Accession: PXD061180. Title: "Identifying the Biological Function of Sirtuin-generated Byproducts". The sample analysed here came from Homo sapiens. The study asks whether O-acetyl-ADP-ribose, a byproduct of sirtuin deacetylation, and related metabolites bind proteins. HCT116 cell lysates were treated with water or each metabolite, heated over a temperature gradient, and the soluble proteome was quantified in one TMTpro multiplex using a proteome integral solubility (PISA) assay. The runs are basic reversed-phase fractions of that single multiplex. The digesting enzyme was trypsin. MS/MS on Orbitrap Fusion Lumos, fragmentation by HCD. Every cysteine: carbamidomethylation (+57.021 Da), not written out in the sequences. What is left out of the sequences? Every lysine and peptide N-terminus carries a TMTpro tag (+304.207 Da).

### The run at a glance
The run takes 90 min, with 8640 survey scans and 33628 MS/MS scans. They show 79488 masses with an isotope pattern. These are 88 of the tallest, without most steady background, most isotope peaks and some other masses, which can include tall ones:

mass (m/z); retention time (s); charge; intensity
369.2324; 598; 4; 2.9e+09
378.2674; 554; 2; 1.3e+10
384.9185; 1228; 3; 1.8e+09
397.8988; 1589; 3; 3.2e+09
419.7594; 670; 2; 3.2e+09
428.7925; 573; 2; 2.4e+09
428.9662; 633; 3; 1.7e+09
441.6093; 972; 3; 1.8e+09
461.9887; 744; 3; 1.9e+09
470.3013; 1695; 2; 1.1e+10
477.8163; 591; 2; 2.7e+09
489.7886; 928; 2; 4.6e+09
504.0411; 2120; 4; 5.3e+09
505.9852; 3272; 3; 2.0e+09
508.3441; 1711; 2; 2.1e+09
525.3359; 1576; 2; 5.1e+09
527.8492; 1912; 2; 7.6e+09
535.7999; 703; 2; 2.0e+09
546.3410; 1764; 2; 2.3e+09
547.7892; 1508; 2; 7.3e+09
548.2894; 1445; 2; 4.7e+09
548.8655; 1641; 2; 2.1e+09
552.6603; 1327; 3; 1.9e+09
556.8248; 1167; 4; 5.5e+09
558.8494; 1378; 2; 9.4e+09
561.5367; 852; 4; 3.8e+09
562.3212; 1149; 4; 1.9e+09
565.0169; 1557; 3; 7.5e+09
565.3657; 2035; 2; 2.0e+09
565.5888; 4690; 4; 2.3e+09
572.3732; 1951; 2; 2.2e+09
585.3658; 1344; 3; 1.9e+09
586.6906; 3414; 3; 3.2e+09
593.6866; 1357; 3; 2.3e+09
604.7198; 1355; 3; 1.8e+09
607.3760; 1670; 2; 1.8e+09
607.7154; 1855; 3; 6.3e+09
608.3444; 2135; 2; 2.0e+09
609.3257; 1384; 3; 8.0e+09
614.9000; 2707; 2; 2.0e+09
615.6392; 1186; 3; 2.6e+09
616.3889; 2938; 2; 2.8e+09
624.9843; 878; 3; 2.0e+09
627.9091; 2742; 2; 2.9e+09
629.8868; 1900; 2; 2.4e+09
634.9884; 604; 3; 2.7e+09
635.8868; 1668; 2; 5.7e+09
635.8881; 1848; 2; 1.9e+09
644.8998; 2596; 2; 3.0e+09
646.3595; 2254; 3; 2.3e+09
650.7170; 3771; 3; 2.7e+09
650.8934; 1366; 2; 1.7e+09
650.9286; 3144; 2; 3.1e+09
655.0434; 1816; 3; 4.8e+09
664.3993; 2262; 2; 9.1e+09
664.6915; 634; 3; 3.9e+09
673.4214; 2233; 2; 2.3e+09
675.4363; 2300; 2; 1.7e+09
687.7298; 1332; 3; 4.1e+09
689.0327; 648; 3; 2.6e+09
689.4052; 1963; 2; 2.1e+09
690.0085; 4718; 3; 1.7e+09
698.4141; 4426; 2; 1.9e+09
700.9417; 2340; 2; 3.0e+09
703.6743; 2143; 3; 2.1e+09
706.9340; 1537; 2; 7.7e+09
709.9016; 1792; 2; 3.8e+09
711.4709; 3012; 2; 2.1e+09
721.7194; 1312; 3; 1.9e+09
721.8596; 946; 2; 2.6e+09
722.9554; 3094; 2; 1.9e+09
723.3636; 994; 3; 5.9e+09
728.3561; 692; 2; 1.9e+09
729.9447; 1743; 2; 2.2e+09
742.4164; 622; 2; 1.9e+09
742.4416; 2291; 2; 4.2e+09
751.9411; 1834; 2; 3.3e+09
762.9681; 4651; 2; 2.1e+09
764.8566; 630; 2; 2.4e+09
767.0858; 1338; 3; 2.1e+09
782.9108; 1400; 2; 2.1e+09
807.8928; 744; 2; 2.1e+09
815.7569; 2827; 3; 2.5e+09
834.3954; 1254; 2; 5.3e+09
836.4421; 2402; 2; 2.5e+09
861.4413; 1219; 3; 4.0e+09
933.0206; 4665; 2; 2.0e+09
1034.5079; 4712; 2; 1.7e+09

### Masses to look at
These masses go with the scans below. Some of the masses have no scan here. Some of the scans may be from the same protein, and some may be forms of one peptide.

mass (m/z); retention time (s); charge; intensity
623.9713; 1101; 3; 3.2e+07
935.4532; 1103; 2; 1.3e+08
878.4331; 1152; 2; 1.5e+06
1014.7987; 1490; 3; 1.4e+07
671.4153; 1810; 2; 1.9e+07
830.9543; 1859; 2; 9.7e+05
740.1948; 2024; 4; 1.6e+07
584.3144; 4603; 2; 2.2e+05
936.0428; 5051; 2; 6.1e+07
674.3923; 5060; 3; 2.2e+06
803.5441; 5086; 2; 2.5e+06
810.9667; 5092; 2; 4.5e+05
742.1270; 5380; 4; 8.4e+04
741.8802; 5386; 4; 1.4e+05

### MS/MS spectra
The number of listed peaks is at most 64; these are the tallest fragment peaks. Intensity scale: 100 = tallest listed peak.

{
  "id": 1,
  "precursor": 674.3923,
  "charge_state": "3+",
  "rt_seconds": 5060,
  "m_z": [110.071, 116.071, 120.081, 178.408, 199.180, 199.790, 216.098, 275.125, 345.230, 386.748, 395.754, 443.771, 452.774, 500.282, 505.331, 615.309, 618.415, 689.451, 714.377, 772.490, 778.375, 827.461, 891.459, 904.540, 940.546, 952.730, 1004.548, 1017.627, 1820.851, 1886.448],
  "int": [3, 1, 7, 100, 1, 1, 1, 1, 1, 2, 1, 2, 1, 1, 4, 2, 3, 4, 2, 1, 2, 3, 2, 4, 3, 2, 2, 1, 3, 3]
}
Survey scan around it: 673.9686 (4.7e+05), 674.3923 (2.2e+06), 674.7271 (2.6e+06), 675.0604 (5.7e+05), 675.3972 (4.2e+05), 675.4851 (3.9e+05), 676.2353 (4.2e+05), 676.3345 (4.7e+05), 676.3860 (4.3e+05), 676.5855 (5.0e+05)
Suggested sequence: TVIATNILLVDEIM(ox)R [highly likely, 90%]
Source protein: T-complex protein 1 subunit zeta (CCT6A, P40227) (or a close relative)
Peak assignments:
m/z 500.282: y4-CH4SO
m/z 505.331: b2
m/z 615.309: y5-CH4SO
m/z 618.415: b3
m/z 689.451: b4
m/z 714.377: y6-CH4SO
m/z 772.490: b5-H2O
m/z 778.375: y6
m/z 827.461: y7-CH4SO
m/z 891.459: y7
m/z 904.540: b6
m/z 940.546: y8-CH4SO
m/z 1004.548: y8
m/z 1017.627: b7

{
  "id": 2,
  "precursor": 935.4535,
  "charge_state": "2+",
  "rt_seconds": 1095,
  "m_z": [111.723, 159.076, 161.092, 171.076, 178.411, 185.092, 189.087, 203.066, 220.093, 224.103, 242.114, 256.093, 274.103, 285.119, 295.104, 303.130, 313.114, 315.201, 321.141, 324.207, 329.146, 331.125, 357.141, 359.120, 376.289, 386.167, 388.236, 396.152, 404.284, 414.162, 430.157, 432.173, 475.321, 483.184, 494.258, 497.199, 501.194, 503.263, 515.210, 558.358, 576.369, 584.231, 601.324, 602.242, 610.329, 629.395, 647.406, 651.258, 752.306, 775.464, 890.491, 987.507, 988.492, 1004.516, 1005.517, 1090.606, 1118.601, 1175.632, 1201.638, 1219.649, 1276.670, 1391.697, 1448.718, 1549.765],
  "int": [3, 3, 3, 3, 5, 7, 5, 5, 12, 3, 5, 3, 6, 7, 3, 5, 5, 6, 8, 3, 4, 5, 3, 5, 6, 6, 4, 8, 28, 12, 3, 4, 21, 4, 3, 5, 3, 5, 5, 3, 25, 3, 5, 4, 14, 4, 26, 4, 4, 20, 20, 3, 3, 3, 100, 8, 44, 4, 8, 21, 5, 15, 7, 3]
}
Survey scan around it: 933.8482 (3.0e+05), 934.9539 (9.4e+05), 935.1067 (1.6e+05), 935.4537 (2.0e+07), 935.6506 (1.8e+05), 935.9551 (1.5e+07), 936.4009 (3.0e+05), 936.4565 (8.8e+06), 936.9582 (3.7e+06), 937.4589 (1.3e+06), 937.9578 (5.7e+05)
Suggested sequence: VATAQDDITGDGTTSN [almost certain, 99%]
Source protein: T-complex protein 1 subunit zeta (CCT6A, P40227)
Peak assignments:
m/z 159.076: int(TG)
m/z 161.092: int(TS-CO)
m/z 171.076: int(TS-H2O)
m/z 189.087: int(TS)
m/z 203.066: y2-NH3
m/z 220.093: y2
m/z 256.093: int(TGD-H2O)
m/z 274.103: int(TGD)
m/z 303.130: y3-H2O
m/z 321.141: y3
m/z 331.125: int(TGDG)
m/z 359.120: int(QDD)
m/z 376.289: a1
m/z 404.284: b1
m/z 430.157: int(AQDD)
m/z 475.321: b2
m/z 558.358: b3-H2O
m/z 576.369: b3
m/z 629.395: b4-H2O
m/z 647.406: b4
m/z 651.258: y7
m/z 752.306: y8
m/z 775.464: b5
m/z 890.491: b6
m/z 987.507: b7-H2O
m/z 988.492: b7-NH3
m/z 1005.517: b7
m/z 1090.606: a8
m/z 1118.601: b8
m/z 1201.638: b9-H2O
m/z 1219.649: b9
m/z 1276.670: b10
m/z 1391.697: b11
m/z 1448.718: b12
m/z 1549.765: b13

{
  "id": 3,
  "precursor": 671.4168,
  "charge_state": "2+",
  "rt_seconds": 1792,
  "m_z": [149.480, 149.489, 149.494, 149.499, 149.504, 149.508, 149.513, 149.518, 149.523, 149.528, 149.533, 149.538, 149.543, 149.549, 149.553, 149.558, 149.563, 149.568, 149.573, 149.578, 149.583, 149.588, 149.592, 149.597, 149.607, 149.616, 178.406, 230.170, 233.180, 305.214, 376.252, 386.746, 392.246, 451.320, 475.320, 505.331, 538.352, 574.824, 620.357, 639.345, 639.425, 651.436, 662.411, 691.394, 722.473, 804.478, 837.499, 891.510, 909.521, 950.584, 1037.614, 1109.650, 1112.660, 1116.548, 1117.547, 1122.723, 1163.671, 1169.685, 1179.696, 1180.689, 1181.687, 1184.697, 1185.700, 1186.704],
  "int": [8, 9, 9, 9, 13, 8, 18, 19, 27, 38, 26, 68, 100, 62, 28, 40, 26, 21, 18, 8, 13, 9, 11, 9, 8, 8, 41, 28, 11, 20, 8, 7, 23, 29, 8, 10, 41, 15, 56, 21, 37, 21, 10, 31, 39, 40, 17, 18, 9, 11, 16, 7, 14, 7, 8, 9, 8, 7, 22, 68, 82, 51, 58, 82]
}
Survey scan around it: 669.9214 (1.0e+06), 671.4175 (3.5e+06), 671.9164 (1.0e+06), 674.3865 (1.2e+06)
Suggested sequence: SLDALSK [almost certain, 99%]
Source protein: T-complex protein 1 subunit zeta (CCT6A, P40227)
Peak assignments:
m/z 305.214: whole tag
m/z 392.246: b1
m/z 451.320: y1
m/z 505.331: b2
m/z 538.352: y2
m/z 620.357: b3
m/z 651.436: y3
m/z 662.411: p-H2O^2
m/z 691.394: b4
m/z 722.473: y4
m/z 804.478: b5
m/z 837.499: y5
m/z 891.510: b6
m/z 950.584: y6

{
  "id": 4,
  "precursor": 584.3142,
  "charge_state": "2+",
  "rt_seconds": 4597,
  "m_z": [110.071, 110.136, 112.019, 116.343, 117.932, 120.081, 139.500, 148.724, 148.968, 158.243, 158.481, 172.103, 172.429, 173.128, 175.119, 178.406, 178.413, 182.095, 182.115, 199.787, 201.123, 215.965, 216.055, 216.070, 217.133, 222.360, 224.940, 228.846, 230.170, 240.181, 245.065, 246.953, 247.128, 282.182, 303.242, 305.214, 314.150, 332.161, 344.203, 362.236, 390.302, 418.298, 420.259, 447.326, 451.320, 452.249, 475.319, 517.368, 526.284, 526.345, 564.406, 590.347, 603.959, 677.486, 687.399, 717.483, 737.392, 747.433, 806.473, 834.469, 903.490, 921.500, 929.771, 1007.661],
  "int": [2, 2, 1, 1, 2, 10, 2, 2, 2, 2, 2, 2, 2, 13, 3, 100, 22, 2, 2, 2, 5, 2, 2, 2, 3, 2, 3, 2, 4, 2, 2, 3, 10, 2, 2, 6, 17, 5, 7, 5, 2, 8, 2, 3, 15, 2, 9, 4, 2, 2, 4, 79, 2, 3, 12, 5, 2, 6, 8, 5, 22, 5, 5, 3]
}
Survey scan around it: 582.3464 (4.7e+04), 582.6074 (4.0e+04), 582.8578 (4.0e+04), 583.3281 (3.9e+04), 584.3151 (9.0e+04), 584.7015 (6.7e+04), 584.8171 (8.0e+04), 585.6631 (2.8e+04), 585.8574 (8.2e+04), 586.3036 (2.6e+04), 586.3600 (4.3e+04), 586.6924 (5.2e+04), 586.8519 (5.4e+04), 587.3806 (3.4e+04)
Suggested sequence: GIDPFSLD [almost certain, 99%]
Source protein: T-complex protein 1 subunit zeta (CCT6A, P40227) (or a close relative)
Peak assignments:
m/z 120.081: immonium F
m/z 247.128: y2
m/z 305.214: whole tag
m/z 314.150: int(PFS-H2O)
m/z 332.161: int(PFS)
m/z 362.236: b1
m/z 447.326: a2
m/z 475.319: b2
m/z 590.347: b3
m/z 687.399: b4
m/z 806.473: a5
m/z 834.469: b5
m/z 903.490: b6-H2O
m/z 921.500: b6

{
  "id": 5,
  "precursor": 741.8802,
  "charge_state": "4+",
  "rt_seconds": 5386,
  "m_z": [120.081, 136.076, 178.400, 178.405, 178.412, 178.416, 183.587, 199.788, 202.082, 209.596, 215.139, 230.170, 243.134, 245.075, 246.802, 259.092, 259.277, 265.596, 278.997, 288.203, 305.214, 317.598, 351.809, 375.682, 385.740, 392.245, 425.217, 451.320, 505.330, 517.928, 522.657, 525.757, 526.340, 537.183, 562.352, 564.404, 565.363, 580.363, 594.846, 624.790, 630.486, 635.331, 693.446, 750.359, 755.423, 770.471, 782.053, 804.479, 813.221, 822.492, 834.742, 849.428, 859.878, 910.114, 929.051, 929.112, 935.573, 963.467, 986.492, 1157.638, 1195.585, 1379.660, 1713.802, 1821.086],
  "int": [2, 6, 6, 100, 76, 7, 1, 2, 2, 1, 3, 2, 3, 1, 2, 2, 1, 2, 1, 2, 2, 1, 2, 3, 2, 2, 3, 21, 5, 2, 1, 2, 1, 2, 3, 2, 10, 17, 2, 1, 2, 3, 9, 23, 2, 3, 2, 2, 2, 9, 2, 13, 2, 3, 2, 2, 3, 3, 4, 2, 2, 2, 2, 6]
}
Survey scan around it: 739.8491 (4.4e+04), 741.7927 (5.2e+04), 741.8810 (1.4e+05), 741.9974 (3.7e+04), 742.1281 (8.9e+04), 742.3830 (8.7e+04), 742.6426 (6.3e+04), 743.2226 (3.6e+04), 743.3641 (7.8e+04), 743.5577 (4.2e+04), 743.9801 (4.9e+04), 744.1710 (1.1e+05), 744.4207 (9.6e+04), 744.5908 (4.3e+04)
Suggested sequence: SNEDVNSSELDEEYLIELEK picked at isotope +1 [almost certain, 99%]
Source protein: Tetratricopeptide repeat protein 1 (TTC1, Q99614)
Peak assignments:
m/z 136.076: immonium Y
m/z 305.214: whole tag
m/z 392.245: b1
m/z 451.320: y1
m/z 537.183: int(DEEY)
m/z 562.352: y2-H2O
m/z 580.363: y2
m/z 635.331: b3
m/z 693.446: y3
m/z 750.359: b4
m/z 804.479: y4-H2O
m/z 822.492: y4
m/z 849.428: b5
m/z 935.573: y5
m/z 963.467: b6
m/z 1379.660: b10

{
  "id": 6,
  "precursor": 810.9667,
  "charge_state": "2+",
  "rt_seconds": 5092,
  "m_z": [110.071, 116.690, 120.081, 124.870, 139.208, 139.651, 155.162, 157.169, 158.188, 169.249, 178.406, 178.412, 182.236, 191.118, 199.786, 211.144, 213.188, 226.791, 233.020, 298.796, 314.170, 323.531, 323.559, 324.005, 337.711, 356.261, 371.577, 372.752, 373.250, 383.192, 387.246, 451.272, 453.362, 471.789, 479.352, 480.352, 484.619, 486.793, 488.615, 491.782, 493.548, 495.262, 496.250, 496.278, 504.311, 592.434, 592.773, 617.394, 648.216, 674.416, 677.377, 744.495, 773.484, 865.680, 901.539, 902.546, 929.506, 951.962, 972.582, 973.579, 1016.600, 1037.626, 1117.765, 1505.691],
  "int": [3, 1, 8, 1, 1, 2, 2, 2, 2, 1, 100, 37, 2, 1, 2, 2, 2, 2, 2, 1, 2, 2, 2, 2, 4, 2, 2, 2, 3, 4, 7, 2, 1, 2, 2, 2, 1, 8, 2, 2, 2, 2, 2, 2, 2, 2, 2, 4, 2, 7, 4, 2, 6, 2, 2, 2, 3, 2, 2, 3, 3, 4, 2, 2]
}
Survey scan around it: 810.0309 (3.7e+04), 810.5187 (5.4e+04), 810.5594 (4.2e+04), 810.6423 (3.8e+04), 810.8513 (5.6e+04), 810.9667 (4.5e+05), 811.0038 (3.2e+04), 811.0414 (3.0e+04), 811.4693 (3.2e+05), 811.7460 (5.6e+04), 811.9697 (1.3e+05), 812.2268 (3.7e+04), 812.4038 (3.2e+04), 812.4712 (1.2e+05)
Suggested sequence: AQLGVQAFADALL [more likely than not, 80%]
Source protein: T-complex protein 1 subunit zeta (CCT6A, P40227), if the peptide is right
Peak assignments:
m/z 120.081: immonium F
m/z 504.311: b2
m/z 617.394: b3
m/z 674.416: b4
m/z 773.484: b5
m/z 901.539: b6
m/z 902.546: b6+i
m/z 929.506: y9-H2O
m/z 972.582: b7

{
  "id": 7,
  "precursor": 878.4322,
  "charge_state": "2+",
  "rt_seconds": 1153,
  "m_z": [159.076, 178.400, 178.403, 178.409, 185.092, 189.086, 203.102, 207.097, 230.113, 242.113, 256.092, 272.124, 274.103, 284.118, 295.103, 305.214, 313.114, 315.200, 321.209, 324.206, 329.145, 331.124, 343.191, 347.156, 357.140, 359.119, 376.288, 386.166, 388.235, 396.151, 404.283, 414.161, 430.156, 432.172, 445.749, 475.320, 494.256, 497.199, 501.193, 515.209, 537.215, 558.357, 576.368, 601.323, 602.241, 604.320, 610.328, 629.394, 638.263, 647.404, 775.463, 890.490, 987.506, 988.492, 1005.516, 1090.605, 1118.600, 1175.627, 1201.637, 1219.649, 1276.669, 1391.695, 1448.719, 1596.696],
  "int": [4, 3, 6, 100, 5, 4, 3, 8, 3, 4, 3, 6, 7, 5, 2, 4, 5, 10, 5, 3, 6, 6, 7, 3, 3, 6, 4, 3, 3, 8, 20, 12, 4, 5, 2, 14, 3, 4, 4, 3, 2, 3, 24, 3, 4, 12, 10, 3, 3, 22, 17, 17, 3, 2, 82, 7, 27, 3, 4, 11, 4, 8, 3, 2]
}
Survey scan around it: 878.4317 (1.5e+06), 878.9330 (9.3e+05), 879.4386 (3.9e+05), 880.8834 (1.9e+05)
Relative to scan 2, the neutral mass is about 114.04 Da lighter. Recurring here: that scan's b5, b6, b7, b8, b9, b10, b11 and b12. Moved by the same mass: scan 2's y3 to 207.097 (y2 here), y7 to 537.215 (y6 here), y8 to 638.263 (y7 here).
Suggested sequence: VATAQDDITGDGTTS [almost certain, 99%]
Source protein: T-complex protein 1 subunit zeta (CCT6A, P40227)
Peak assignments:
m/z 159.076: int(TG)
m/z 185.092: int(TT-H2O)
m/z 189.086: y2-H2O
m/z 203.102: int(TT)
m/z 207.097: y2
m/z 256.092: int(TGD-H2O)
m/z 274.103: int(TGD)
m/z 305.214: whole tag
m/z 331.124: int(TGDG)
m/z 347.156: y4-H2O
m/z 359.119: int(QDD)
m/z 376.288: a1
m/z 404.283: b1
m/z 430.156: int(AQDD)
m/z 475.320: b2
m/z 537.215: y6
m/z 558.357: b3-H2O
m/z 576.368: b3
m/z 629.394: b4-H2O
m/z 638.263: y7
m/z 647.404: b4
m/z 775.463: b5
m/z 890.490: b6
m/z 987.506: b7-H2O
m/z 988.492: b7-NH3
m/z 1005.516: b7
m/z 1090.605: a8
m/z 1118.600: b8
m/z 1201.637: b9-H2O
m/z 1219.649: b9
m/z 1276.669: b10
m/z 1391.695: b11
m/z 1448.719: b12

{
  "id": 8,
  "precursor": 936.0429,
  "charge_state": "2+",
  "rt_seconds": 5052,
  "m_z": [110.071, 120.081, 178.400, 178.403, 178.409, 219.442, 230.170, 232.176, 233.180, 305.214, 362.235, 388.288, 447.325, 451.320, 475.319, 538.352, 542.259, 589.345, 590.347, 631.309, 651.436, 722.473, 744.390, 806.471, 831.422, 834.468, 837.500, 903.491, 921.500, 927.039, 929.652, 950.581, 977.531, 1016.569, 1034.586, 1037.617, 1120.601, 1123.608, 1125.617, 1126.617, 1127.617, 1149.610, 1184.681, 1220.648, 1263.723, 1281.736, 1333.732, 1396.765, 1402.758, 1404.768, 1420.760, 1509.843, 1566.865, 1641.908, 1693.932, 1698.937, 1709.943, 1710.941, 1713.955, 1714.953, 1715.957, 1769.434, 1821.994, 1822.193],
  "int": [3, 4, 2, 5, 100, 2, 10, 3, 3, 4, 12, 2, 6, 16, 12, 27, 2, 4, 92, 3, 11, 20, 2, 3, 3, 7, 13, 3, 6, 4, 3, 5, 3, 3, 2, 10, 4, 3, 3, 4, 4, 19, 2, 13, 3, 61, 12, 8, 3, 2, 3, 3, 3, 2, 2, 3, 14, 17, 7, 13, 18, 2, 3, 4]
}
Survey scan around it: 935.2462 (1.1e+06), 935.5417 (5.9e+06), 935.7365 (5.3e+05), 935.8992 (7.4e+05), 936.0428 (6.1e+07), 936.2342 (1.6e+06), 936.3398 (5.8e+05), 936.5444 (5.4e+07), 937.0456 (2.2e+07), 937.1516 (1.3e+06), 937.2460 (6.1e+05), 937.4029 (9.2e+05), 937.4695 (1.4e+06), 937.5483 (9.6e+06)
Relative to scan 3, this peptide measures about 529.25 Da heavier. Recurring here: that scan's y1, y2, y3, y4, y5 and y6. Shifted by that mass: scan 3's b1 to 921.500 (b6 here), b2 to 1034.586 (b7 here), b3 to 1149.610 (b8 here), b4 to 1220.648 (b9 here), b5 to 1333.732 (b10 here).
Suggested sequence: GIDPFSLDALSK [almost certain, 99%]
Source protein: T-complex protein 1 subunit zeta (CCT6A, P40227)
Peak assignments:
m/z 120.081: immonium F
m/z 305.214: whole tag
m/z 362.235: b1
m/z 447.325: a2
m/z 451.320: y1
m/z 475.319: b2
m/z 538.352: y2
m/z 590.347: b3
m/z 631.309: int(PFSLDA)
m/z 651.436: y3
m/z 722.473: y4
m/z 806.471: a5
m/z 834.468: b5
m/z 837.500: y5
m/z 903.491: b6-H2O
m/z 921.500: b6
m/z 927.039: p-H2O^2
m/z 950.581: y6
m/z 1016.569: b7-H2O
m/z 1034.586: b7
m/z 1037.617: y7
m/z 1149.610: b8
m/z 1184.681: y8
m/z 1220.648: b9
m/z 1263.723: y9-H2O
m/z 1281.736: y9
m/z 1333.732: b10
m/z 1396.765: y10
m/z 1402.758: b11-H2O
m/z 1420.760: b11
m/z 1509.843: y11

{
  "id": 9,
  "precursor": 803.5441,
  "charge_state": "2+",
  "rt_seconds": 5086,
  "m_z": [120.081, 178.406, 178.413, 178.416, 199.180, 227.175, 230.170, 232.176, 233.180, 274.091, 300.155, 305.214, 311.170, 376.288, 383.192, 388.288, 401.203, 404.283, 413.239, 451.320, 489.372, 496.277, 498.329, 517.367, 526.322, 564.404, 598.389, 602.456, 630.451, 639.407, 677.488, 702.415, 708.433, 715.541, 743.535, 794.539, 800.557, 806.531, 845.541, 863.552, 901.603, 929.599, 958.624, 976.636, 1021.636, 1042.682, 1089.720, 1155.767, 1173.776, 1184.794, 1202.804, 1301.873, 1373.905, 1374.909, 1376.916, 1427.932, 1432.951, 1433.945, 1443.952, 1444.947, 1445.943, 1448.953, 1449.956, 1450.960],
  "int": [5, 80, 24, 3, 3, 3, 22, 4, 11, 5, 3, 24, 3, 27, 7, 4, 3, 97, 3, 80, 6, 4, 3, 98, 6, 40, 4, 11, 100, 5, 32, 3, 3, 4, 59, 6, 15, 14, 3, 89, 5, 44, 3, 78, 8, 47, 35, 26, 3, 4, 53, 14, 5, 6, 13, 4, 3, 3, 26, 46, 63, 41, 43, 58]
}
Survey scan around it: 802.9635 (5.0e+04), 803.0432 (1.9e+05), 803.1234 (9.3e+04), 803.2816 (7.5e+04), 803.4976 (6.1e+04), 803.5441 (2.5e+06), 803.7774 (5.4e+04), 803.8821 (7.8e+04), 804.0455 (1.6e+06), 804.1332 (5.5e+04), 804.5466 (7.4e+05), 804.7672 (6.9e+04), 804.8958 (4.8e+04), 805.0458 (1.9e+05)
Suggested sequence: VLIIGELLK [almost certain, 99%]
Source protein: T-complex protein 1 subunit zeta (CCT6A, P40227) (or a close relative)
Peak assignments:
m/z 199.180: int(LI-CO)
m/z 227.175: int(LI)
m/z 300.155: int(IGE)
m/z 305.214: whole tag
m/z 376.288: a1
m/z 404.283: b1
m/z 413.239: int(IIGE)
m/z 451.320: y1
m/z 489.372: a2
m/z 517.367: b2
m/z 564.404: y2
m/z 602.456: a3
m/z 630.451: b3
m/z 677.488: y3
m/z 715.541: a4
m/z 743.535: b4
m/z 794.539: p-H2O^2
m/z 800.557: b5
m/z 806.531: y4
m/z 845.541: y5-H2O
m/z 863.552: y5
m/z 901.603: a6
m/z 929.599: b6
m/z 958.624: y6-H2O
m/z 976.636: y6
m/z 1042.682: b7
m/z 1089.720: y7
m/z 1155.767: b8
m/z 1184.794: y8-H2O
m/z 1202.804: y8

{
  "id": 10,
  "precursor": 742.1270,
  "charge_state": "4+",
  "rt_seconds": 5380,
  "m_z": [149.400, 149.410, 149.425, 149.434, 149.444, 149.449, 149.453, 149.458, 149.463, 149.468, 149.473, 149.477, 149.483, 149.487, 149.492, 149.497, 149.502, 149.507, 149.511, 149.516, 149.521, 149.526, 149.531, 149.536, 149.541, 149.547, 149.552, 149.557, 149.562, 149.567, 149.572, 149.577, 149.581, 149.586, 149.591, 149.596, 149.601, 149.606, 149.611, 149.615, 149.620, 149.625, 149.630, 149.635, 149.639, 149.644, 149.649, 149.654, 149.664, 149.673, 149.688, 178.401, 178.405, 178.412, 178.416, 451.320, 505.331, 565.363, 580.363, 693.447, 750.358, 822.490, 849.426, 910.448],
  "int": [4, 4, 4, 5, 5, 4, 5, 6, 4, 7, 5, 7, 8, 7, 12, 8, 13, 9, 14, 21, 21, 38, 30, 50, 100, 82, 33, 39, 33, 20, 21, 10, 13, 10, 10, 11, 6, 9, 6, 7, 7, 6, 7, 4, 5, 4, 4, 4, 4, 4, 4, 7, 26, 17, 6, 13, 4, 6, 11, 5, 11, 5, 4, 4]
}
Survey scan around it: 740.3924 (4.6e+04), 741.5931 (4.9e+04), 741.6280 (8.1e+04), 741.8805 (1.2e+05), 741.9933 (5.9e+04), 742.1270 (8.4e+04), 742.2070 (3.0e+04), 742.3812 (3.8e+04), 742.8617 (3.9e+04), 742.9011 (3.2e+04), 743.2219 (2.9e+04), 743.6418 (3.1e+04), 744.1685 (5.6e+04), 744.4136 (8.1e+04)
Suggested sequence: SNEDVNSSELDEEYLIELEK picked at isotope +2 [about even, 60%] / SNEDVN(deam)SSELDEEYLIELEK picked at isotope +1 [less likely, 15%]
Either deamidation, or the instrument picked a heavier isotope.
Source protein: Tetratricopeptide repeat protein 1 (TTC1, Q99614), if the peptide is right
Peak assignments, taking the likeliest candidate:
m/z 451.320: y1
m/z 580.363: y2
m/z 693.447: y3
m/z 750.358: b4
m/z 822.490: y4
m/z 849.426: b5

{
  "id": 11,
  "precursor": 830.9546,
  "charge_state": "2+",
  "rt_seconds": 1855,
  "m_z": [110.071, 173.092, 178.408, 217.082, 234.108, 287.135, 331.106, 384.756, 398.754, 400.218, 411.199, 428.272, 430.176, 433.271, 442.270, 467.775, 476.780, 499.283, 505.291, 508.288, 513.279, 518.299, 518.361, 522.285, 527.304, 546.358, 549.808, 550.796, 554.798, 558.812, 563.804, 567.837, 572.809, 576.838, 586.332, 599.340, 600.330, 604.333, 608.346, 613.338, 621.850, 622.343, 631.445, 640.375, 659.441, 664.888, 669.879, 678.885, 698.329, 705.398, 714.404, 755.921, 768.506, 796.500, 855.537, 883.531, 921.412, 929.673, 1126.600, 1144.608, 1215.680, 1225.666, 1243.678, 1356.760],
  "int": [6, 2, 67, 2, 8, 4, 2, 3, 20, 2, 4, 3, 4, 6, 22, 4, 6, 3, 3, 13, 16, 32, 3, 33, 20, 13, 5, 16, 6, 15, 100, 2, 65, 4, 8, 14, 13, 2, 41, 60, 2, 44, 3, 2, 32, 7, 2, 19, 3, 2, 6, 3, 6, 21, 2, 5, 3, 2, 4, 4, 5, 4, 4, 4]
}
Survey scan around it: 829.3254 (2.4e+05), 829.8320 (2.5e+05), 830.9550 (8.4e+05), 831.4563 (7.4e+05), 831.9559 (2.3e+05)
Suggested sequence: QLLHSCTVIATN [almost certain, 99%]
Source protein: T-complex protein 1 subunit zeta (CCT6A, P40227) (or a close relative)
Peak assignments:
m/z 110.071: immonium H
m/z 173.092: int(AT)
m/z 217.082: y2-NH3
m/z 234.108: y2
m/z 287.135: y3-H2O
m/z 400.218: y4-H2O
m/z 433.271: b1
m/z 499.283: y5-H2O
m/z 513.279: b6-H2O^2
m/z 518.361: a2
m/z 522.285: b6^2
m/z 546.358: b2
m/z 563.804: b7-H2O^2
m/z 572.809: b7^2
m/z 600.330: y6-H2O
m/z 613.338: b8-H2O^2
m/z 622.343: b8^2
m/z 631.445: a3
m/z 659.441: b3
m/z 669.879: b9-H2O^2
m/z 678.885: b9^2
m/z 705.398: b10-H2O^2
m/z 714.404: b10^2
m/z 755.921: b11-H2O^2
m/z 768.506: a4
m/z 796.500: b4
m/z 855.537: a5
m/z 883.531: b5
m/z 1126.600: b7-H2O
m/z 1144.608: b7
m/z 1215.680: a8
m/z 1225.666: b8-H2O
m/z 1243.678: b8
m/z 1356.760: b9

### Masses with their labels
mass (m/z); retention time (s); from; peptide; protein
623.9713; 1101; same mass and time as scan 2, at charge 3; VATAQDDITGDGTTSN; CCT6A
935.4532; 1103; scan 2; VATAQDDITGDGTTSN; CCT6A
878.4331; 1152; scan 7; VATAQDDITGDGTTS; CCT6A
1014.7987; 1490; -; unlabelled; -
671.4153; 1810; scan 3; SLDALSK; CCT6A
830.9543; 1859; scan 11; QLLHSCTVIATN; CCT6A (or a close relative)
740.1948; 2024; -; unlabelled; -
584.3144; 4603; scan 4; GIDPFSLD; CCT6A (or a close relative)
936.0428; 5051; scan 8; GIDPFSLDALSK; CCT6A
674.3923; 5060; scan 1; TVIATNILLVDEIM(ox)R; CCT6A (or a close relative)
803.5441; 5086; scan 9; VLIIGELLK; CCT6A (or a close relative)
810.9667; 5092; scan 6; AQLGVQAFADALL (uncertain); CCT6A, if the peptide is right
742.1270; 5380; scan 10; SNEDVNSSELDEEYLIELEK picked at isotope +2 (uncertain); TTC1, if the peptide is right
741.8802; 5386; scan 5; SNEDVNSSELDEEYLIELEK picked at isotope +1; TTC1

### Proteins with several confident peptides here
- Scans 1, 2, 3, 4, 7, 8, 9 and 11: 8 peptides of T-complex protein 1 subunit zeta (CCT6A, P40227). These scans cover residues 80-104, 296-307 and 503-523 of its 531 residues. 4 of the peptides could also come from a close relative. Scan 6 may belong here too.